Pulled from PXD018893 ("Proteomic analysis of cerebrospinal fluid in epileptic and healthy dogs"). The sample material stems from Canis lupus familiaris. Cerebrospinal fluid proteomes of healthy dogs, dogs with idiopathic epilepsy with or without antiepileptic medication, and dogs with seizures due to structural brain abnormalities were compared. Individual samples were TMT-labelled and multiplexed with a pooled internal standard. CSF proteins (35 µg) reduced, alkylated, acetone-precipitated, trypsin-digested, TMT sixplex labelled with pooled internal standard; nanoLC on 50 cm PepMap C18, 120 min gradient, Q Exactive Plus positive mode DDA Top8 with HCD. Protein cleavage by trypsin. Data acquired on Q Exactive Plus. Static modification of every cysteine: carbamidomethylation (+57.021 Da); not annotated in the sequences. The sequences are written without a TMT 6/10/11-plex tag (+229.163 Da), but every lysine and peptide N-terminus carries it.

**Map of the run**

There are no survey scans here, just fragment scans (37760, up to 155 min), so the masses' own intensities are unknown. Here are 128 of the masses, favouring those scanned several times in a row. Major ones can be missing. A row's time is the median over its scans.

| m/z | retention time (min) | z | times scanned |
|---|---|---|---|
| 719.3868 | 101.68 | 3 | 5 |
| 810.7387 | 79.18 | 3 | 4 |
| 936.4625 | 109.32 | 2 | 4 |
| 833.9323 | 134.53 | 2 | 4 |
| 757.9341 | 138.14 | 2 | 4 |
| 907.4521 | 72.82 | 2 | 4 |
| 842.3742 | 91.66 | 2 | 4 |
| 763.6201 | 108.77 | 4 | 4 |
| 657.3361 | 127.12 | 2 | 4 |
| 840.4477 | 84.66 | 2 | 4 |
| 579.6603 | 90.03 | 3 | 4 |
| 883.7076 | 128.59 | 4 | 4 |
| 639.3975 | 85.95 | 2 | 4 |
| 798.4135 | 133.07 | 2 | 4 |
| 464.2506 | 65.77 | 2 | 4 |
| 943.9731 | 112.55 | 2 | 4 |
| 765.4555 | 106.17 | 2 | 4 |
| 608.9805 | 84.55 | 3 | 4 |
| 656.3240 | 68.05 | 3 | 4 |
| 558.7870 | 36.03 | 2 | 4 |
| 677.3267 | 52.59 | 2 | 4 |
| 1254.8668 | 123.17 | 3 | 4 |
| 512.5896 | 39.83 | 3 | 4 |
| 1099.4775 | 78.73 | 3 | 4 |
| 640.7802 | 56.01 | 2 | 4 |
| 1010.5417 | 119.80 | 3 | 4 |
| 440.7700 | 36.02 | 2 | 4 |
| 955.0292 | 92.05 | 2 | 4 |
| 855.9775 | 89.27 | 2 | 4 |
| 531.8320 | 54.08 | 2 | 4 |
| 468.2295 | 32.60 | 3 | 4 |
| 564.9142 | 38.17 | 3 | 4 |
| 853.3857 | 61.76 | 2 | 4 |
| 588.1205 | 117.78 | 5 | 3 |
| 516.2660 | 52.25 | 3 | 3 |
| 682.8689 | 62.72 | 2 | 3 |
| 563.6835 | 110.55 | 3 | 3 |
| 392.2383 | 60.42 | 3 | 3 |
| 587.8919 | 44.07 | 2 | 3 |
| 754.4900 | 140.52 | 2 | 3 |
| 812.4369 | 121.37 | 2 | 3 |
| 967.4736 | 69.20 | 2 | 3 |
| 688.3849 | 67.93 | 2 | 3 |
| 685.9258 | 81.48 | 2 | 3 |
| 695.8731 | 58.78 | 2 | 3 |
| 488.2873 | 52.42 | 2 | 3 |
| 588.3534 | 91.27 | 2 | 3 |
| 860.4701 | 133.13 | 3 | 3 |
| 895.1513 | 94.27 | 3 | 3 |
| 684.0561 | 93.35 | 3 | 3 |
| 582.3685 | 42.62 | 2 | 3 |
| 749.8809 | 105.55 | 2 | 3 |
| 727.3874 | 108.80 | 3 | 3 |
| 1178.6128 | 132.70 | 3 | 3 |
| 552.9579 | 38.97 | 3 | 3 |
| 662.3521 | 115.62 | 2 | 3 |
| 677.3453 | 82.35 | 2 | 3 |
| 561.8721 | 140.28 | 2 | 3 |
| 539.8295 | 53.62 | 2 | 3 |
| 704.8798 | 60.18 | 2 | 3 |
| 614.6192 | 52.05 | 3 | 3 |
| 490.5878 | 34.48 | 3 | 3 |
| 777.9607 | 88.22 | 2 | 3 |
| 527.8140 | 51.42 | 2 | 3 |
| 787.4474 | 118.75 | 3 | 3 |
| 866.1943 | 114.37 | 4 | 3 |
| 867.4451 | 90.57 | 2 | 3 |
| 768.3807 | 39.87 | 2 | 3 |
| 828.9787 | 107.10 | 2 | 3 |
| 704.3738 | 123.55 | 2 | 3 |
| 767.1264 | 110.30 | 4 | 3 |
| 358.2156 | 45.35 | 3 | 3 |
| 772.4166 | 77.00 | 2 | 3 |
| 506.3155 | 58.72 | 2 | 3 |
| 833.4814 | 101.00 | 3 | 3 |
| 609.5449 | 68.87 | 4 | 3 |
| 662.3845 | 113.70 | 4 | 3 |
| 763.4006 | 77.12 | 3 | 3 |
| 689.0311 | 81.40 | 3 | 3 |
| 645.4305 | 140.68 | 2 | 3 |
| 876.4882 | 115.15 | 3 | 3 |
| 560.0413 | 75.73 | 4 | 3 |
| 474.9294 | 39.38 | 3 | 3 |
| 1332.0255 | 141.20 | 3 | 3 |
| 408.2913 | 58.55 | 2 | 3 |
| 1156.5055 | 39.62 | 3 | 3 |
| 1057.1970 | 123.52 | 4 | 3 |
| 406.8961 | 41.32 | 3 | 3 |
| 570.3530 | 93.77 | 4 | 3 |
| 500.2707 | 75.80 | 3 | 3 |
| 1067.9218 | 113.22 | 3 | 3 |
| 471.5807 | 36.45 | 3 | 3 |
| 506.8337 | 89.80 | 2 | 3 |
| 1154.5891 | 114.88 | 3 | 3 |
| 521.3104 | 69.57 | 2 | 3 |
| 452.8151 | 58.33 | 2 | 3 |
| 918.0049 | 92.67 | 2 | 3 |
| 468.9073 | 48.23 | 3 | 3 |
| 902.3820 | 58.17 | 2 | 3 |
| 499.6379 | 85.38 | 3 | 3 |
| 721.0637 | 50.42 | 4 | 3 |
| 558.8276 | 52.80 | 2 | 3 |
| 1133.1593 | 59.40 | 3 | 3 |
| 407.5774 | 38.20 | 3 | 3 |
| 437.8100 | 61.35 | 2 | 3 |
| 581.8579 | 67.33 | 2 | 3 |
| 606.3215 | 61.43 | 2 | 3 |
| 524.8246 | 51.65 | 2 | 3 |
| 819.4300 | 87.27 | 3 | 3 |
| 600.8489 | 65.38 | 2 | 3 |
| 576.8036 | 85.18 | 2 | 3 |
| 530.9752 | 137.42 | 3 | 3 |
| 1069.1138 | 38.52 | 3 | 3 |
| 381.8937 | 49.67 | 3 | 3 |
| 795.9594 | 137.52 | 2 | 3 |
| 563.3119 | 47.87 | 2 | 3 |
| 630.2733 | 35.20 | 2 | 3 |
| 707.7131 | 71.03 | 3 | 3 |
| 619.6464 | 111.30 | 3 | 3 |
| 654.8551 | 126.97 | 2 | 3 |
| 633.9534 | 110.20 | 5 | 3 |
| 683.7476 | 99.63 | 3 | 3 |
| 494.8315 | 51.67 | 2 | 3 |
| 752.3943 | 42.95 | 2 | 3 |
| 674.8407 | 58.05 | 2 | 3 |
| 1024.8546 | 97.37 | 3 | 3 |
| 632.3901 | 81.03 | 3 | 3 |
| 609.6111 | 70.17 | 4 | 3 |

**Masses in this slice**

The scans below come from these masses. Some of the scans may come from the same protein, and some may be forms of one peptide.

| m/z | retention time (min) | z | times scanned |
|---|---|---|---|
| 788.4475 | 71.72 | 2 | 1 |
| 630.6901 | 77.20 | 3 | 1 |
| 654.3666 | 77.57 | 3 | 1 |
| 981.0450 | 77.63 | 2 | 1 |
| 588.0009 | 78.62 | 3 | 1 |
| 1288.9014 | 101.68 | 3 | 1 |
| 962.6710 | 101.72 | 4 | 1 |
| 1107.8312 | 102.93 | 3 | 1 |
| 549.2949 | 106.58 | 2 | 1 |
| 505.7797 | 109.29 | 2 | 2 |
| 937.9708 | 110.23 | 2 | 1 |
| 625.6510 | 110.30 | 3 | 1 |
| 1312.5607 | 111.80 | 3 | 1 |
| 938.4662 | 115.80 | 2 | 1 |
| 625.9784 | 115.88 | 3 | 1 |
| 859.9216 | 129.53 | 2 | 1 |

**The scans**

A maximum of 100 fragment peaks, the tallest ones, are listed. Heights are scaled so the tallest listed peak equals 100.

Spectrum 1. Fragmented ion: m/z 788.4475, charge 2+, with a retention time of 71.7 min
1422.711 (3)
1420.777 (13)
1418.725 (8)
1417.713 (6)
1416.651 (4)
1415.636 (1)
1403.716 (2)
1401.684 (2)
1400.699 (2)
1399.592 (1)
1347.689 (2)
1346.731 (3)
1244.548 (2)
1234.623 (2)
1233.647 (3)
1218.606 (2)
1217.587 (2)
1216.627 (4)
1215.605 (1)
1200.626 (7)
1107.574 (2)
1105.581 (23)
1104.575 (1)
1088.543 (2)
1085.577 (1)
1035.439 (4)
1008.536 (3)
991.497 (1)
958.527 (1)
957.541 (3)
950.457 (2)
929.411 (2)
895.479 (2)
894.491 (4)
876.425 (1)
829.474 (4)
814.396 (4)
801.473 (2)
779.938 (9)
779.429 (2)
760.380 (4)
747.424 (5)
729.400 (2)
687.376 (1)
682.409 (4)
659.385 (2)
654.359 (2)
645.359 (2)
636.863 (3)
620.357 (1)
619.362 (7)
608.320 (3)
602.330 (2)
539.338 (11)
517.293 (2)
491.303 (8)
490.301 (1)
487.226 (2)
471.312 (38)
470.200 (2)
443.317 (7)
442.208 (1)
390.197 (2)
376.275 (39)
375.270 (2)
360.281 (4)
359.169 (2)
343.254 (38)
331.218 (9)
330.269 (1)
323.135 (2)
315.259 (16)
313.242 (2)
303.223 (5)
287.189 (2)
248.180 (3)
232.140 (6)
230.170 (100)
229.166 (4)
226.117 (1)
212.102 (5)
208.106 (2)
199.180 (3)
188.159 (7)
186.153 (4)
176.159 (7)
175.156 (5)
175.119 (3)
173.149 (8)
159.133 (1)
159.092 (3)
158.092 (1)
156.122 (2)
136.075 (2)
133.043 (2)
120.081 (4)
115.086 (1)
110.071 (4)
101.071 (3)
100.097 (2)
Top candidate: LQPNFQQDK, probability 99%
Source protein: Prostaglandin-H2 D-isomerase (PTGDS, Q9XS65)
Peak annotations: 230.170: tag ion | 376.275: y1+ | 471.312: b2+ | 343.254: b1+ | 1105.581: y7+ | 315.259: a1+ | 779.938: precursor-NH3++ | 491.303: y2+ | 619.362: y3+ | 443.317: a2+ | 1200.626: b8+ | 747.424: y4+ | 212.102: internal PN | 120.081: imm F | 682.409: b4+ | 1216.627: y8-NH3+ | 894.491: y5+ | 829.474: b5+ | 1233.647: y8+ | 1008.536: y6+ | 101.071: imm Q | 957.541: b6+ | 608.320: y8-H2O++ | 359.169: internal PNF | 1088.543: y7-NH3+ | 602.330: y3-NH3+ | 729.400: y4-H2O+ | 1085.577: b7+ | 991.497: y6-NH3+ | 226.117: internal QP

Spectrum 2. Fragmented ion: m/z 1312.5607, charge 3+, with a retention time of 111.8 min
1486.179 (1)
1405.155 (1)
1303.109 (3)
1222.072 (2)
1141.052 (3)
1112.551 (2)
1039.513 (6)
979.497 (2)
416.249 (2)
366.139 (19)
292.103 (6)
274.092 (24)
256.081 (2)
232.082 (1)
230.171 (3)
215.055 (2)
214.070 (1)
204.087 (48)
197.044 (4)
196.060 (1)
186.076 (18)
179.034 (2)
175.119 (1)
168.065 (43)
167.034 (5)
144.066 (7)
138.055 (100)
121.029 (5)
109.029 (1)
Top candidate: not identified

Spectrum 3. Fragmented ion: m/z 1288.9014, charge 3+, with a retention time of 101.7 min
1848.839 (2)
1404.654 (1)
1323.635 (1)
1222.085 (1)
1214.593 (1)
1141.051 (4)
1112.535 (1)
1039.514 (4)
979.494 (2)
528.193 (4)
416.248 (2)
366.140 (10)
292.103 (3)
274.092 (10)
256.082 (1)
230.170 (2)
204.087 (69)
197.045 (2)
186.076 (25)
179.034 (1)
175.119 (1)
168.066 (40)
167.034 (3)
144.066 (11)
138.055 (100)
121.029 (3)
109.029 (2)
Top candidate: unknown

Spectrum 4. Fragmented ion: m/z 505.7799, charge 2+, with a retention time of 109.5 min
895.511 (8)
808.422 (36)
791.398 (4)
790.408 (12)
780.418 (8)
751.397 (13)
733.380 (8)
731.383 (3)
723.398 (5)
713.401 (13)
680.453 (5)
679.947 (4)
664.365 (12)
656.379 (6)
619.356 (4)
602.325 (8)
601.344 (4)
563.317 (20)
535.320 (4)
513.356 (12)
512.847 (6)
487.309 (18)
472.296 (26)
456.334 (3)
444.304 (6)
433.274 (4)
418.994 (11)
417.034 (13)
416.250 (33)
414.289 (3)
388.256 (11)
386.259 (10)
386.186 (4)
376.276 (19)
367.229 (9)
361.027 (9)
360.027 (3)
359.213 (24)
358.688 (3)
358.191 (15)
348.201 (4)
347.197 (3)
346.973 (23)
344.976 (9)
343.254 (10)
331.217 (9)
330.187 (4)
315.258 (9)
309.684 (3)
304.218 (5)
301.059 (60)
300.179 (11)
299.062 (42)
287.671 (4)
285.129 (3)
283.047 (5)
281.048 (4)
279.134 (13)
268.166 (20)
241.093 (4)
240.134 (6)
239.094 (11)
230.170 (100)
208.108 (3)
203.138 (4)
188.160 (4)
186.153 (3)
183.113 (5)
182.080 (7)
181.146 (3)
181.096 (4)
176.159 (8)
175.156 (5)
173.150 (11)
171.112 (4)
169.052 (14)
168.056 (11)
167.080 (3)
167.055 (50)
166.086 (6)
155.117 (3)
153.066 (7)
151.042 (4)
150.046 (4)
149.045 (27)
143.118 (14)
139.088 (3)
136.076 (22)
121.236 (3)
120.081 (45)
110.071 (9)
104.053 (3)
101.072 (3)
Top candidate: WFTSGLA, probability 90%
Source protein: Prostaglandin-H2 D-isomerase (PTGDS, Q9XS65)
Peak annotations: 230.170: tag ion | 120.081: imm F | 808.422: b5+ | 416.250: b1+ | 563.317: b2+ | 751.397: b4+ | 664.365: b3+ | 790.408: b5-H2O+ | 388.256: a1+ | 733.380: b4-H2O+ | 723.398: a4+ | 203.138: y2+ | 535.320: a2+ | 347.197: y4+

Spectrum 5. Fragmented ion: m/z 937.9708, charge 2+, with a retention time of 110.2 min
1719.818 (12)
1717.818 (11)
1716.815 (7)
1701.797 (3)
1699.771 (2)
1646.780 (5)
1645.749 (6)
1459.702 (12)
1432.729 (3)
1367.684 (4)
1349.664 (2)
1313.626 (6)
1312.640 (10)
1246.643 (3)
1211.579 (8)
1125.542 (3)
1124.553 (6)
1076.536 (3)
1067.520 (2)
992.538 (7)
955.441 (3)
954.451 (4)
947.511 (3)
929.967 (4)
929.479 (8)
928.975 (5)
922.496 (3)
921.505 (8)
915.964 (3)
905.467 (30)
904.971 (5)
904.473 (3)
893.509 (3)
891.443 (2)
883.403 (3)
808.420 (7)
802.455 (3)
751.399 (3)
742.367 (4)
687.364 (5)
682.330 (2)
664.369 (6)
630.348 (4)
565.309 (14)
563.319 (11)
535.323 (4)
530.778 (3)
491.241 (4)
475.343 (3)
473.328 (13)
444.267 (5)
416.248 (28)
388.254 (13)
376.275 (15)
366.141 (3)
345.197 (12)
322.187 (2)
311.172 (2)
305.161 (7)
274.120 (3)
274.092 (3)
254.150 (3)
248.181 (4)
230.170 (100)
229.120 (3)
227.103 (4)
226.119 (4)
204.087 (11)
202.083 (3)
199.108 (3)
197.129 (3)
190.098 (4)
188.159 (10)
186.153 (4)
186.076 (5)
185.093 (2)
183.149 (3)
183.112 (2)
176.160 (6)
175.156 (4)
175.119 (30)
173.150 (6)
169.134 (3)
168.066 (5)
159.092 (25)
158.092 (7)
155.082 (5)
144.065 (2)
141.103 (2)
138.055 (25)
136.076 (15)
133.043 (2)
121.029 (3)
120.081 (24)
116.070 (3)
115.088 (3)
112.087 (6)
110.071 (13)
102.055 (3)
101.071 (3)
Relative to scan 4, the neutral mass is about 864.38 Da heavier. Recurring here: scan 4's b1+, b2+, b3+, b4+ and b5+. Moved by the same mass: that scan's y2+ to 1067.520 (y9+ here), y4+ to 1211.579 (y11+ here).
Top candidate: WFTSGLASNSSWFR, probability 99%
Source protein: Prostaglandin-H2 D-isomerase (PTGDS, Q9XS65)
Peak annotations: 230.170: tag ion | 175.119: y1+ | 416.248: b1+ | 159.092: imm W | 120.081: imm F | 388.254: a1+ | 1459.702: y13+ | 563.319: b2+ | 1312.640: y12+ | 1211.579: y11+ | 921.505: b6+ | 929.479: precursor-H2O++ isotope | 992.538: b7+ | 305.161: y2-NH3+ | 808.420: b5+ | 158.092: y1-NH3+ | 112.087: imm R-NH3 | 1124.553: y10+ | 664.369: b3+ | 928.975: precursor-H2O++ | 535.323: a2+ | 954.451: y8+ | 1367.684: b11+ | 491.241: y3-NH3+ | 751.399: b4+ | 893.509: a6+ | 883.403: y7+ | 682.330: y5+ | 1067.520: y9+ | 322.187: y2+ | 1349.664: b11-H2O+
Probably co-isolated: DVWGIEGPIDAAFTR (2+), giving 444.267: b2+ | 565.309: y5+ | 630.348: b3+ | 687.364: b4+ | 1076.536: y10+ | 1246.643: y12+ | 1432.729: y13+

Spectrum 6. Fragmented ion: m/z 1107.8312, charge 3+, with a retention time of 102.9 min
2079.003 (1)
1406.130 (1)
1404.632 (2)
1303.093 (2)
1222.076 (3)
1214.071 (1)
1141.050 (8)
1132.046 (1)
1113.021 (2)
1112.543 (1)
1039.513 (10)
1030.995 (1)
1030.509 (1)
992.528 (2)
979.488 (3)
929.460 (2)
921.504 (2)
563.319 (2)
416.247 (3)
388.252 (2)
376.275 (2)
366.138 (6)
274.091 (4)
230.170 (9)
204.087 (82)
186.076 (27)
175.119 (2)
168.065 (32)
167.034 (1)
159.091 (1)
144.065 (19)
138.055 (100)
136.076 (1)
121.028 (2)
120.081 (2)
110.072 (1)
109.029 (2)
Top candidate: WFTSGLASN[Glycan:HexNAc4Hex3Fuc1]SSWFR with an M+2 precursor, probability 90%
Source protein: Prostaglandin-H2 D-isomerase (PTGDS, Q9XS65)
Peak annotations: 138.055: HexNAc fragment oxonium | 204.087: HexNAc oxonium | 168.065: HexNAc-2H2O oxonium | 186.076: HexNAc-H2O oxonium | 144.065: HexNAc fragment oxonium | 1039.513: Y1++ | 230.170: tag ion | 1141.050: Y2++ | 366.138: HexHexNAc oxonium | 416.247: b1+ | 1222.076: Y3++ | 175.119: y1+ | 563.319: b2+ | 388.252: a1+ | 120.081: imm F | 921.504: b6+ | 1112.543: Y1+Fuc++ | 159.091: imm W | 1214.071: Y2+Fuc++

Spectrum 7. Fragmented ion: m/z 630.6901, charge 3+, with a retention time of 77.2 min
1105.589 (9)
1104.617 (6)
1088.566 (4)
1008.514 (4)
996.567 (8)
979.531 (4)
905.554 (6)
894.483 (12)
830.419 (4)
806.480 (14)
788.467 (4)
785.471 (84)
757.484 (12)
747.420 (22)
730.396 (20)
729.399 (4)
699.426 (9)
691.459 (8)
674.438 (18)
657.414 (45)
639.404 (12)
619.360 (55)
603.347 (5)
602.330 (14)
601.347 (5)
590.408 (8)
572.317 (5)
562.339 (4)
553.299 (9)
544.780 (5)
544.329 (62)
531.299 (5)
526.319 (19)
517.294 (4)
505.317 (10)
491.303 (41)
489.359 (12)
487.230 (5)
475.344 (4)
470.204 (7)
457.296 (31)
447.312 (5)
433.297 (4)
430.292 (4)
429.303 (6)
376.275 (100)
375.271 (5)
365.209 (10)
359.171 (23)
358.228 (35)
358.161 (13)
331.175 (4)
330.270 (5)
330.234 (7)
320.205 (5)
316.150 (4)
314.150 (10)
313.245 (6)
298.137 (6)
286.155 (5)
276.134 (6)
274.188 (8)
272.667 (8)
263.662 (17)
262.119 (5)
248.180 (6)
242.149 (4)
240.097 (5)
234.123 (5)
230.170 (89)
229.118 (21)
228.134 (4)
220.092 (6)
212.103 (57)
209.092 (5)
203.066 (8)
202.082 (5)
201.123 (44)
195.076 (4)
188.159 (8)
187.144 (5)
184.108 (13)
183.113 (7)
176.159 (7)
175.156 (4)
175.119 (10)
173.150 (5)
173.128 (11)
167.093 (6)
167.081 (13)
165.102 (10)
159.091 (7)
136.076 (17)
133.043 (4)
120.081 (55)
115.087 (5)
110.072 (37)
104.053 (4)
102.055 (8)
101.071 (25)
Compared with scan 1, the neutral mass is about 314.17 Da heavier. The peaks in common include scan 1's y1+, y2+, y3+, y4+, y5+ and y7+. Shifted by that mass: that scan's b1+ to 657.414 (b4+ here), b2+ to 785.471 (b5+ here), b4+ to 996.567 (b7+ here).
Top candidate: QVSLQPNFQQDK, probability 99%
Source protein: Prostaglandin-H2 D-isomerase (PTGDS, Q9XS65)
Peak annotations: 376.275: y1+ | 230.170: tag ion | 785.471: b5+ | 544.329: b3+ | 212.103: internal PN | 120.081: imm F | 619.360: y3+ | 657.414: b4+ | 201.123: internal SL | 491.303: y2+ | 358.228: b1+ | 457.296: b2+ | 101.071: imm Q | 359.171: internal PNF | 747.420: y4+ | 730.396: y4-NH3+ | 526.319: b3-H2O+ | 602.330: y3-NH3+ | 184.108: internal PN-CO | 639.404: b4-H2O+ | 894.483: y5+ | 173.128: internal SL-CO | 365.209: y4-H2O++ | 553.299: y7++ | 1105.589: y7+ | 996.567: b7+ | 183.113: internal SL-H2O | 330.234: a1+ | 276.134: internal FQ | 429.303: a2+ | 487.230: internal QPNF | 544.780: y7-NH3++ | 234.123: internal NF-CO | 601.347: y3-H2O+ | 262.119: internal NF | 1088.566: y7-NH3+ | 242.149: internal LQ | 979.531: b7-NH3+

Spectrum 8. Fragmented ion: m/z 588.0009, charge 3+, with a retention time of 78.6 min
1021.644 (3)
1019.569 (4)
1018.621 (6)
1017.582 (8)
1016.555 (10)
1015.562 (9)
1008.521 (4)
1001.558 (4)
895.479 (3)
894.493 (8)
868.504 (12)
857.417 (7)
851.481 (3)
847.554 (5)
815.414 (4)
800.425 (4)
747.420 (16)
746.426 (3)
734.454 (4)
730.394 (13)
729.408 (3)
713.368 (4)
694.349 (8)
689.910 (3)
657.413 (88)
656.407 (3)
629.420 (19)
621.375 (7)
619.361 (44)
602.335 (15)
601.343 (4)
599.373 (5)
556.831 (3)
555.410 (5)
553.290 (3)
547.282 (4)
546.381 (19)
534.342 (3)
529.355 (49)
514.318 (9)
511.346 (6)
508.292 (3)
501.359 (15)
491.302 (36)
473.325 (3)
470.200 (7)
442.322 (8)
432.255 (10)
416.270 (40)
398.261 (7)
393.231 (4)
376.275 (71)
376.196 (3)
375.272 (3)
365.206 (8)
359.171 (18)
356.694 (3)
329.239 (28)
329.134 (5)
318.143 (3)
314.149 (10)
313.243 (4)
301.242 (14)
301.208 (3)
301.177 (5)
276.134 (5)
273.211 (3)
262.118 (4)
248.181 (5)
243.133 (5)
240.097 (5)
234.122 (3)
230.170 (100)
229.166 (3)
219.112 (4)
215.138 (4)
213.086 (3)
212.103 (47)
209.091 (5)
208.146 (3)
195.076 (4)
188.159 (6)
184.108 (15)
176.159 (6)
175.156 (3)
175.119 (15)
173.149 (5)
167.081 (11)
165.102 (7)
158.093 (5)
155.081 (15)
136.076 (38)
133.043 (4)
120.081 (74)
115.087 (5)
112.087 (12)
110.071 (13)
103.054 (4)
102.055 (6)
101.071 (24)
Compared with scan 7, the neutral mass is about 128.07 Da lighter. Recurring here: scan 7's y1+, y2+, y3+, y4+, y5+ and y7++. Moved by the same mass: scan 7's b3+ to 416.270 (b2+ here), b4+ to 529.355 (b3+ here), b5+ to 657.413 (b4+ here), b7+ to 868.504 (b6+ here).
Top candidate: VSLQPNFQQDK, probability 99%
Source protein: Prostaglandin-H2 D-isomerase (PTGDS, Q9XS65)
Peak annotations: 230.170: tag ion | 657.413: b4+ | 120.081: imm F | 376.275: y1+ | 529.355: b3+ | 212.103: internal PN | 619.361: y3+ | 416.270: b2+ | 491.302: y2+ | 329.239: b1+ | 101.071: imm Q | 629.420: a4+ | 359.171: internal PNF | 747.420: y4+ | 602.335: y3-NH3+ | 501.359: a3+ | 184.108: internal PN-CO | 301.242: a1+ | 730.394: y4-NH3+ | 868.504: b6+ | 365.206: y4-H2O++ | 894.493: y5+ | 398.261: b2-H2O+ | 511.346: b3-H2O+ | 276.134: internal FQ | 301.177: y3-H2O++ | 1008.521: y6+ | 262.118: internal NF | 851.481: b6-NH3+ | 729.408: y4-H2O+ | 234.122: internal NF-CO | 553.290: y7++

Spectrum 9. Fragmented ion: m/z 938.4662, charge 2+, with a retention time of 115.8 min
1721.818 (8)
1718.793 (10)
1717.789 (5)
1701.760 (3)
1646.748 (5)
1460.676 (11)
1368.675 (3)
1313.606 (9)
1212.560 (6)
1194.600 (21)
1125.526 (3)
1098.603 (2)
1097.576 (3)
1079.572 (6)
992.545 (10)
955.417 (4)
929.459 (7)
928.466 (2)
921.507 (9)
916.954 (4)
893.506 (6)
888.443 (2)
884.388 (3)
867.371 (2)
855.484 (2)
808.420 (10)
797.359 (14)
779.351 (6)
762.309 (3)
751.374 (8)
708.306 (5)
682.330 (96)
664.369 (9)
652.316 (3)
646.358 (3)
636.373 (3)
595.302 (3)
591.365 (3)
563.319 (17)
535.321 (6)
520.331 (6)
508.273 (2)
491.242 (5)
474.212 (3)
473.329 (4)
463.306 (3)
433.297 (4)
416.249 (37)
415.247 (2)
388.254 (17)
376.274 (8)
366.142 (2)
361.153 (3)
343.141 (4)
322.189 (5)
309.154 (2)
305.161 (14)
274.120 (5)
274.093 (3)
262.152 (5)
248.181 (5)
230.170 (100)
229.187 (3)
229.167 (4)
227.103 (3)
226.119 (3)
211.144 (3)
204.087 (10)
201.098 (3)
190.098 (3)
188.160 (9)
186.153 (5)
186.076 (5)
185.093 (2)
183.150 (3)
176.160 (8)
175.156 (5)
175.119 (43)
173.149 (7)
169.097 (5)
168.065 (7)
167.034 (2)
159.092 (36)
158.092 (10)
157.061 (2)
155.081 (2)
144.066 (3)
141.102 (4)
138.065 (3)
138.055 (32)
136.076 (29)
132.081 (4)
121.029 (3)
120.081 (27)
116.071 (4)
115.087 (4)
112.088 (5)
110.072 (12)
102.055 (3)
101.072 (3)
Relative to scan 5, the neutral mass is about 0.99 Da heavier. Recurring here: scan 5's b2+, b3+, b5+, b6+, b7+, y1+, y2+ and y5+. Shifted by that mass: scan 5's b11+ to 1368.675, y7+ to 884.388, y10+ to 1125.526, y11+ to 1212.560, y12+ to 1313.606.
Top candidate: WFTSGLASN[Deamidated]SSWFR, probability 99%
Source protein: Prostaglandin-H2 D-isomerase (PTGDS, Q9XS65)
Peak annotations: 230.170: tag ion | 682.330: y5+ | 175.119: y1+ | 416.249: b1+ | 159.092: imm W | 120.081: imm F | 1194.600: b9+ | 563.319: b2+ | 388.254: a1+ | 797.359: y6+ | 305.161: y2-NH3+ | 1460.676: y13+ | 158.092: y1-NH3+ | 808.420: b5+ | 992.545: b7+ | 921.507: b6+ | 664.369: b3+ | 1313.606: y12+ | 929.459: precursor-H2O++ | 1212.560: y11+ | 893.506: a6+ | 535.321: a2+ | 779.351: y6-H2O+ | 1079.572: b8+ | 112.088: imm R-NH3 | 322.189: y2+ | 491.242: y3-NH3+ | 274.120: internal SW | 955.417: y8+ | 343.141: internal SSW-H2O | 361.153: internal SSW | 884.388: y7+ | 1368.675: b11+ | 636.373: a3+ | 1125.526: y10+ | 646.358: b3-H2O+ | 595.302: y4+ | 867.371: y7-NH3+ | 508.273: y3+

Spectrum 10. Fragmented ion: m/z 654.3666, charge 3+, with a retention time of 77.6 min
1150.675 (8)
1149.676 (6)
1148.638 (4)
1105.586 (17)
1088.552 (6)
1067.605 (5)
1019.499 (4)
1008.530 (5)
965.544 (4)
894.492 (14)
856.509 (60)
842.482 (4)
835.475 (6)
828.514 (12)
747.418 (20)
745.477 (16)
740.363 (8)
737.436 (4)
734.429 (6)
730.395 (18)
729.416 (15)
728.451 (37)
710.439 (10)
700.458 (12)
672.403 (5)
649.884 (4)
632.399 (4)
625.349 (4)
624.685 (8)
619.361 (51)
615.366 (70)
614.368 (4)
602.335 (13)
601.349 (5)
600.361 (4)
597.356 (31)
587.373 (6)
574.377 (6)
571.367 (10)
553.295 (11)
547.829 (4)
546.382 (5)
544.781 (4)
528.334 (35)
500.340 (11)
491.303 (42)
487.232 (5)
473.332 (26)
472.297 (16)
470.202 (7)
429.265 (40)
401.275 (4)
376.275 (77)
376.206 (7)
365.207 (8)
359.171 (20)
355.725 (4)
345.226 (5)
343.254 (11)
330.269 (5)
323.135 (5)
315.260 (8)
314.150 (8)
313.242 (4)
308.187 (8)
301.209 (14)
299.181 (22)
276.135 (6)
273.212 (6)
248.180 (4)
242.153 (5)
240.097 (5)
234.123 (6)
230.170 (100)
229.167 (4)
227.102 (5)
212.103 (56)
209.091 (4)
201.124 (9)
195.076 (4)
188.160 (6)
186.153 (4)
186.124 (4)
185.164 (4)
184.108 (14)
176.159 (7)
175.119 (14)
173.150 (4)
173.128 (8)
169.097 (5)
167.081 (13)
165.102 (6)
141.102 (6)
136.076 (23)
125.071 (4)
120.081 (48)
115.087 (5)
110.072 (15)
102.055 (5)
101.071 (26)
Relative to scan 7, this peptide measures about 71.03 Da heavier. The peaks in common include scan 7's y1+, y2+, y3+, y4+, y5+, y7+ and y7++. Moved by the same mass: that scan's b1+ to 429.265 (b2+ here), b2+ to 528.334 (b3+ here), b3+ to 615.366 (b4+ here), b4+ to 728.451 (b5+ here), b5+ to 856.509 (b6+ here).
Top candidate: AQVSLQPNFQQDK, probability 99%
Source protein: Prostaglandin-H2 D-isomerase (PTGDS, Q9XS65)
Peak annotations: 230.170: tag ion | 376.275: y1+ | 615.366: b4+ | 856.509: b6+ | 212.103: internal PN | 619.361: y3+ | 120.081: imm F | 491.303: y2+ | 429.265: b2+ | 728.451: b5+ | 528.334: b3+ | 597.356: b4-H2O+ | 101.071: imm Q | 747.418: y4+ | 359.171: internal PNF | 730.395: y4-NH3+ | 1105.586: y7+ | 729.416: y4-H2O+ | 301.209: b1+ | 184.108: internal PN-CO | 894.492: y5+ | 602.335: y3-NH3+ | 828.514: a6+ | 700.458: a5+ | 553.295: y7++ | 500.340: a3+ | 710.439: b5-H2O+ | 201.124: internal SL | 173.128: internal SL-CO | 365.207: y4-H2O++ | 276.135: internal FQ | 587.373: a4+ | 273.212: a1+ | 1088.552: y7-NH3+ | 601.349: y3-H2O+ | 487.232: internal QPNF | 1008.530: y6+ | 1067.605: b8+ | 401.275: a2+ | 544.781: y7-NH3++

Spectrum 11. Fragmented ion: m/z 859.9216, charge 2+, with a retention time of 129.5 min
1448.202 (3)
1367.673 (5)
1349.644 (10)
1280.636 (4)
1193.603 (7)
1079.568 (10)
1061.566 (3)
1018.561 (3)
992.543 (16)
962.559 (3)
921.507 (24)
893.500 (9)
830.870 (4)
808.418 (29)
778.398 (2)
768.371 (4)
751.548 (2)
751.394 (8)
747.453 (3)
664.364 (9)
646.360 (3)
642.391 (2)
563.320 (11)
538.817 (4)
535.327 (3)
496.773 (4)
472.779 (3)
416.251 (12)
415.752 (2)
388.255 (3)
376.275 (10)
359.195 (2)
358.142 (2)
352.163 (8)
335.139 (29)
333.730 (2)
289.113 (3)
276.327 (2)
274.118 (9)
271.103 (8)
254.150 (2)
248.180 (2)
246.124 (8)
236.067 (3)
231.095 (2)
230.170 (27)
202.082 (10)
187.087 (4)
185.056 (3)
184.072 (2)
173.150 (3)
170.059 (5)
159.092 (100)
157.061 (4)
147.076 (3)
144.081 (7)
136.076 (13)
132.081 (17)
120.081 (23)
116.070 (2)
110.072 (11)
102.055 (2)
Compared with scan 5, this peptide measures about 156.10 Da lighter. The peaks in common include scan 5's b1+, b2+, b3+, b4+, b5+, b6+, b7+ and b11+.
Top candidate: WFTSGLASNSSWF, probability 99%
Source protein: Prostaglandin-H2 D-isomerase (PTGDS, Q9XS65)
Peak annotations: 159.092: imm W | 808.418: b5+ | 230.170: tag ion | 921.507: b6+ | 120.081: imm F | 992.543: b7+ | 416.251: b1+ | 563.320: b2+ | 202.082: internal SN | 1079.568: b8+ | 1349.644: b11-H2O+ | 893.500: a6+ | 274.118: internal SW | 664.364: b3+ | 271.103: internal SNS-H2O | 352.163: y2+ | 246.124: internal SW-CO | 751.394: b4+ | 1193.603: b9+ | 1367.673: b11+ | 1280.636: b10+ | 289.113: internal SNS | 388.255: a1+ | 535.327: a2+ | 646.360: b3-H2O+ | 1061.566: b8-H2O+ | 184.072: internal SN-H2O

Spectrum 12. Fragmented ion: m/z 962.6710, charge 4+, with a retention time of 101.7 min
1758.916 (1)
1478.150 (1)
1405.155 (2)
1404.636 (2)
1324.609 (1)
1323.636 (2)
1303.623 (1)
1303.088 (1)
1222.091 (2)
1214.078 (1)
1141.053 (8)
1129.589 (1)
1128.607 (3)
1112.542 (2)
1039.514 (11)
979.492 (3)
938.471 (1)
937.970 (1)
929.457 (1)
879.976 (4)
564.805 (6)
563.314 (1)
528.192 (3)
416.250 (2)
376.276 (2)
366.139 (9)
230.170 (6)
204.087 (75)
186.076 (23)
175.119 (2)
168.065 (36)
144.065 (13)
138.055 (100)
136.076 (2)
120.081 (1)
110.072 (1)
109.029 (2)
Top candidate: WFTSGLASN[Glycan:HexNAc5Hex5Fuc1]SSWFR with an M+1 precursor, probability 90%
Source protein: Prostaglandin-H2 D-isomerase (PTGDS, Q9XS65)
Peak annotations: 138.055: HexNAc fragment oxonium | 204.087: HexNAc oxonium | 168.065: HexNAc-2H2O oxonium | 186.076: HexNAc-H2O oxonium | 144.065: HexNAc fragment oxonium | 1039.514: Y1++ | 366.139: HexHexNAc oxonium | 1141.053: Y2++ | 230.170: tag ion | 528.192: Hex2HexNAc oxonium | 1112.542: Y1+Fuc++ | 175.119: y1+ | 1222.091: Y3++ | 416.250: b1+ | 563.314: b2+ | 1214.078: Y2+Fuc++ | 938.471: Y0++ isotope | 1303.088: Y4++ | 120.081: imm F | 937.970: Y0++

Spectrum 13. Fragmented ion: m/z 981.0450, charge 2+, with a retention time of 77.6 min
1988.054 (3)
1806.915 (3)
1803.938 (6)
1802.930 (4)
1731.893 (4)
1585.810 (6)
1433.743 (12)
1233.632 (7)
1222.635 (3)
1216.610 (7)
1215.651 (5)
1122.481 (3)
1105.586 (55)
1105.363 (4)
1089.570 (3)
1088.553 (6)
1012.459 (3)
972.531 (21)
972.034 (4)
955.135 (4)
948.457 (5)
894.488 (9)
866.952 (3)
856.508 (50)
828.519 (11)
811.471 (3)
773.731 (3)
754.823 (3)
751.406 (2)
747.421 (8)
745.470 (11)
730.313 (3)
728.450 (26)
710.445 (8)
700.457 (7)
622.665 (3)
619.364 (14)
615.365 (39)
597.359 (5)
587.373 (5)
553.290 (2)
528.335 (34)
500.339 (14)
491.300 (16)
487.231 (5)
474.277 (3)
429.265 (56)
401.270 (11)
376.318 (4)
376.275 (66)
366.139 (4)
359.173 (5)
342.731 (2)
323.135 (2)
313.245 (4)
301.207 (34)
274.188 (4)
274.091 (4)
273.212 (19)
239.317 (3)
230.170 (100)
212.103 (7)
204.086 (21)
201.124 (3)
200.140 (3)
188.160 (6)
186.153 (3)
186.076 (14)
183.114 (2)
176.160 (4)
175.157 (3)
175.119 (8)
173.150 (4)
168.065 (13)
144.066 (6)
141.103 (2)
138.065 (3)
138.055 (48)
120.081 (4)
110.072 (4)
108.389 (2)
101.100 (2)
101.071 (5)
The same neutral mass as scan 10, at another charge and at about the same time. The peaks in common include scan 10's b6+, y1+, y2+, y3+, y4+, y5+, y7+ and y7++.
Top candidate: AQVSLQPNFQQDK, probability 99%
Source protein: Prostaglandin-H2 D-isomerase (PTGDS, Q9XS65)
Peak annotations: 230.170: tag ion | 376.275: y1+ | 429.265: b2+ | 1105.586: y7+ | 856.508: b6+ | 615.365: b4+ | 528.335: b3+ | 301.207: b1+ | 728.450: b5+ | 972.531: precursor-NH3++ | 273.212: a1+ | 491.300: y2+ | 619.364: y3+ | 500.339: a3+ | 1433.743: y10+ | 401.270: a2+ | 894.488: y5+ | 747.421: y4+ | 710.445: b5-H2O+ | 212.103: internal PN | 1216.610: y8-NH3+ | 1233.632: y8+ | 700.457: a5+ | 1088.553: y7-NH3+ | 1585.810: b12+ | 101.071: imm Q | 359.173: internal PNF | 487.231: internal QPNF | 597.359: b4-H2O+ | 587.373: a4+ | 972.034: precursor-H2O++ | 120.081: imm F | 730.313: internal PNFQQD | 201.124: internal SL | 474.277: y2-NH3+ | 183.114: internal SL-H2O | 553.290: y7++

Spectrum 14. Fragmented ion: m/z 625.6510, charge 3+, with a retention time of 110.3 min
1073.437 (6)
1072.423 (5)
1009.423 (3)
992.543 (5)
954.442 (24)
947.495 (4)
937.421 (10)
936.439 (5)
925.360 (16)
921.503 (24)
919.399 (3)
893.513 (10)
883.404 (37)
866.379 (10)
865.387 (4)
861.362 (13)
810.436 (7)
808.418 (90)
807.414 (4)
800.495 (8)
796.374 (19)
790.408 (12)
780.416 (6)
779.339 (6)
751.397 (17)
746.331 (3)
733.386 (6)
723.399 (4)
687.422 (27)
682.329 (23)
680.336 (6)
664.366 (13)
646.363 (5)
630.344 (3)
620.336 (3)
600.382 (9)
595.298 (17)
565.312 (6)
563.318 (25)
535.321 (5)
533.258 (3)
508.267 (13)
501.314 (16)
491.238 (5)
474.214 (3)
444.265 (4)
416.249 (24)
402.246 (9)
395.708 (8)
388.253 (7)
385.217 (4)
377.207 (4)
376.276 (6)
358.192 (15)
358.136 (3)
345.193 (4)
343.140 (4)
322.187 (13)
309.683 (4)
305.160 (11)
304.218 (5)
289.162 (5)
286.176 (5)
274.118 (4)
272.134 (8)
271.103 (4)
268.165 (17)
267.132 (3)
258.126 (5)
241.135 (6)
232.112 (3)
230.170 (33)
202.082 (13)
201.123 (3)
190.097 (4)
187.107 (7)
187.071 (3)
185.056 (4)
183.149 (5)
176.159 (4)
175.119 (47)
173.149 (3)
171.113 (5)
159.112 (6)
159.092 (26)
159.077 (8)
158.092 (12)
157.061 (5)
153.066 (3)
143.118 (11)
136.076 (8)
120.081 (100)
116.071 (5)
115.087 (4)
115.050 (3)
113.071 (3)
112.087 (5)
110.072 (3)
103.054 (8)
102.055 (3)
Same neutral mass as scan 5, in a different charge state and at about the same time. The peaks in common include scan 5's b5+, b6+, b7+, y1+, y2+, y5+, y7+ and y8+.
Top candidate: WFTSGLASNSSWFR, probability 99%
Source protein: Prostaglandin-H2 D-isomerase (PTGDS, Q9XS65)
Peak annotations: 120.081: imm F | 808.418: b5+ | 175.119: y1+ | 883.404: y7+ | 230.170: tag ion | 159.092: imm W | 563.318: b2+ | 921.503: b6+ | 416.249: b1+ | 954.442: y8+ | 682.329: y5+ | 796.374: y6+ | 751.397: b4+ | 595.298: y4+ | 508.267: y3+ | 664.366: b3+ | 322.187: y2+ | 202.082: internal SN | 790.408: b5-H2O+ | 158.092: y1-NH3+ | 305.160: y2-NH3+ | 143.118: internal GL-CO | 893.513: a6+ | 866.379: y7-NH3+ | 937.421: y8-NH3+ | 159.077: internal AS | 388.253: a1+ | 733.386: b4-H2O+ | 779.339: y6-NH3+ | 491.238: y3-NH3+ | 112.087: imm R-NH3 | 535.321: a2+ | 171.113: internal GL | 936.439: y8-H2O+ | 992.543: b7+ | 723.399: a4+ | 274.118: internal SW | 865.387: y7-H2O+
Probably co-isolated: M[Oxidation]SCADDFLSVVLNR (3+), giving 289.162: y2+ | 402.246: y3+ | 501.314: y4+ | 600.382: y5+ | 800.495: y7+ | 925.360: b6+ | 1072.423: b7+

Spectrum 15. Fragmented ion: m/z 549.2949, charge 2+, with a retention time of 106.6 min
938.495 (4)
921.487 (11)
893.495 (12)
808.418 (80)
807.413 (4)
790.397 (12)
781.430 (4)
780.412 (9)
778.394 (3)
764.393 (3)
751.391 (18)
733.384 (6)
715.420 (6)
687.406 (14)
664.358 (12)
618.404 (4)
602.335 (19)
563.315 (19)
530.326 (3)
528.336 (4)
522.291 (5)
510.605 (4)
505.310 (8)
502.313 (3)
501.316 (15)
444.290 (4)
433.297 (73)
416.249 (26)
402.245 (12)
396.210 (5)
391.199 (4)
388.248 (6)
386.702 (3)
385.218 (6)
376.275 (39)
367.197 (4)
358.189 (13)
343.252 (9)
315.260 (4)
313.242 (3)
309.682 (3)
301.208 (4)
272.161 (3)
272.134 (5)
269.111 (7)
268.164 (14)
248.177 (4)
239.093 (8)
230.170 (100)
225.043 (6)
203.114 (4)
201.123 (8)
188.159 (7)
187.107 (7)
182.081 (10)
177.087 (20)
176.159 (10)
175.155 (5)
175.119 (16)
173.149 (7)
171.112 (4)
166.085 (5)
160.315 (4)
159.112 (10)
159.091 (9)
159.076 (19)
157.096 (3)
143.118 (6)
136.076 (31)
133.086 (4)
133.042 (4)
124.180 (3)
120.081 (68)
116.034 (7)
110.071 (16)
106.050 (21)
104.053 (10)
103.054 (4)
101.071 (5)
Against scan 4, the neutral mass is about 87.03 Da heavier. Shared peaks include scan 4's b1+, b2+, b3+, b4+ and b5+.
Top candidate: WFTSGLAS, probability 99%
Source protein: Prostaglandin-H2 D-isomerase (PTGDS, Q9XS65)
Peak annotations: 230.170: tag ion | 808.418: b5+ | 120.081: imm F | 416.249: b1+ | 106.050: y1+ | 177.087: y2+ | 159.076: y2-H2O+ | 563.315: b2+ | 751.391: b4+ | 664.358: b3+ | 790.397: b5-H2O+ | 921.487: b6+ | 159.091: imm W | 388.248: a1+ | 733.384: b4-H2O+ | 272.161: y3-H2O+

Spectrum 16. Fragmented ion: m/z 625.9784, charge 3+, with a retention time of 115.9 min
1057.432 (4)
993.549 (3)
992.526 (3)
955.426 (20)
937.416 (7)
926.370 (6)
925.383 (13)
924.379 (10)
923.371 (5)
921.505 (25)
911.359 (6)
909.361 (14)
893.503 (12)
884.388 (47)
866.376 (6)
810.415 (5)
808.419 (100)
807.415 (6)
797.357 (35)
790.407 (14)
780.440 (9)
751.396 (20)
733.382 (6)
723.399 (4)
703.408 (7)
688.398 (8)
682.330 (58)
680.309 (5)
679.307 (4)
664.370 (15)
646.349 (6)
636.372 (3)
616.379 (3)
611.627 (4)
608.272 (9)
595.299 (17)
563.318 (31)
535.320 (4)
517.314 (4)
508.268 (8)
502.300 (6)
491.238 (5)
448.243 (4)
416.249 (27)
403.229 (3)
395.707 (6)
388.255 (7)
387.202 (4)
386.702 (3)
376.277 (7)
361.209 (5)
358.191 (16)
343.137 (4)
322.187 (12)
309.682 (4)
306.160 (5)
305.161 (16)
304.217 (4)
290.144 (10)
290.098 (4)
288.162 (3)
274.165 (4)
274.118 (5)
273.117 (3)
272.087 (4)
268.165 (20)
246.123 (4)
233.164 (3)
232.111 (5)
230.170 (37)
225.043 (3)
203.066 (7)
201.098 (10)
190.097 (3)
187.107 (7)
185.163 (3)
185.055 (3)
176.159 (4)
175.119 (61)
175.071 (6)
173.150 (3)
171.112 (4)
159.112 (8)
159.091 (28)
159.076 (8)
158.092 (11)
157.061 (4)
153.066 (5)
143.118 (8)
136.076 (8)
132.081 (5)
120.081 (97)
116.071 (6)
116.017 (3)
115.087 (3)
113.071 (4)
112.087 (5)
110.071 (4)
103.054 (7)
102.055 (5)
Same neutral mass as scan 9, at another charge and at about the same time. Shared peaks include scan 9's y1+, y2+, y3+, y4+, y5+, y6+, y7+ and y8+.
Top candidate: WFTSGLASN[Deamidated]SSWFR, probability 99%
Source protein: Prostaglandin-H2 D-isomerase (PTGDS, Q9XS65)
Peak annotations: 808.419: b5+ | 120.081: imm F | 175.119: y1+ | 682.330: y5+ | 884.388: y7+ | 230.170: tag ion | 797.357: y6+ | 563.318: b2+ | 159.091: imm W | 416.249: b1+ | 921.505: b6+ | 955.426: y8+ | 751.396: b4+ | 595.299: y4+ | 305.161: y2-NH3+ | 664.370: b3+ | 790.407: b5-H2O+ | 322.187: y2+ | 893.503: a6+ | 158.092: y1-NH3+ | 508.268: y3+ | 159.076: internal AS | 143.118: internal GL-CO | 203.066: internal SN[Deamidated] | 388.255: a1+ | 937.416: y8-H2O+ | 866.376: y7-H2O+ | 175.071: internal SS | 733.382: b4-H2O+ | 646.349: b3-H2O+ | 112.087: imm R-NH3 | 274.118: internal SW | 491.238: y3-NH3+ | 272.087: internal SN[Deamidated]S-H2O | 535.320: a2+ | 723.399: a4+ | 157.061: internal SS-H2O | 171.112: internal GL | 290.098: internal SN[Deamidated]S | 246.123: y3-NH3++ | 185.055: internal SN[Deamidated]-H2O | 636.372: a3+

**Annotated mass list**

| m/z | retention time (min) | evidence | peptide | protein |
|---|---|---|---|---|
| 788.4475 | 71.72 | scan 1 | LQPNFQQDK | PTGDS |
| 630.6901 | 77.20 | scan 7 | QVSLQPNFQQDK | PTGDS |
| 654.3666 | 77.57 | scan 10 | AQVSLQPNFQQDK | PTGDS |
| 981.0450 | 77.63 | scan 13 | AQVSLQPNFQQDK | PTGDS |
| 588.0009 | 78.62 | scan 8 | VSLQPNFQQDK | PTGDS |
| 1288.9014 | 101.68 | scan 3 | not assigned | - |
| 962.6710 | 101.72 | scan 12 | WFTSGLASN[Glycan:HexNAc5Hex5Fuc1]SSWFR with an M+1 precursor | PTGDS |
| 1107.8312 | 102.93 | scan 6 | WFTSGLASN[Glycan:HexNAc4Hex3Fuc1]SSWFR with an M+2 precursor | PTGDS |
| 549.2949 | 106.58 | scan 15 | WFTSGLAS | PTGDS |
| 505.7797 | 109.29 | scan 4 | WFTSGLA | PTGDS |
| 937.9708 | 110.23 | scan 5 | WFTSGLASNSSWFR | PTGDS |
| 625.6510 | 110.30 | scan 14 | WFTSGLASNSSWFR | PTGDS |
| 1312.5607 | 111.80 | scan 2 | not assigned | - |
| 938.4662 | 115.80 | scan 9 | WFTSGLASN[Deamidated]SSWFR | PTGDS |
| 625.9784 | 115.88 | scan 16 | WFTSGLASN[Deamidated]SSWFR | PTGDS |
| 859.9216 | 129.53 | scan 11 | WFTSGLASNSSWF | PTGDS |

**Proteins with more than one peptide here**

- Scans 1, 4, 5, 6, 7, 8, 9, 10, 11, 12, 13, 14, 15 and 16: 8 peptides of Prostaglandin-H2 D-isomerase (PTGDS, Q9XS65). These scans cover residues 26-38 and 43-56 of its 191 residues.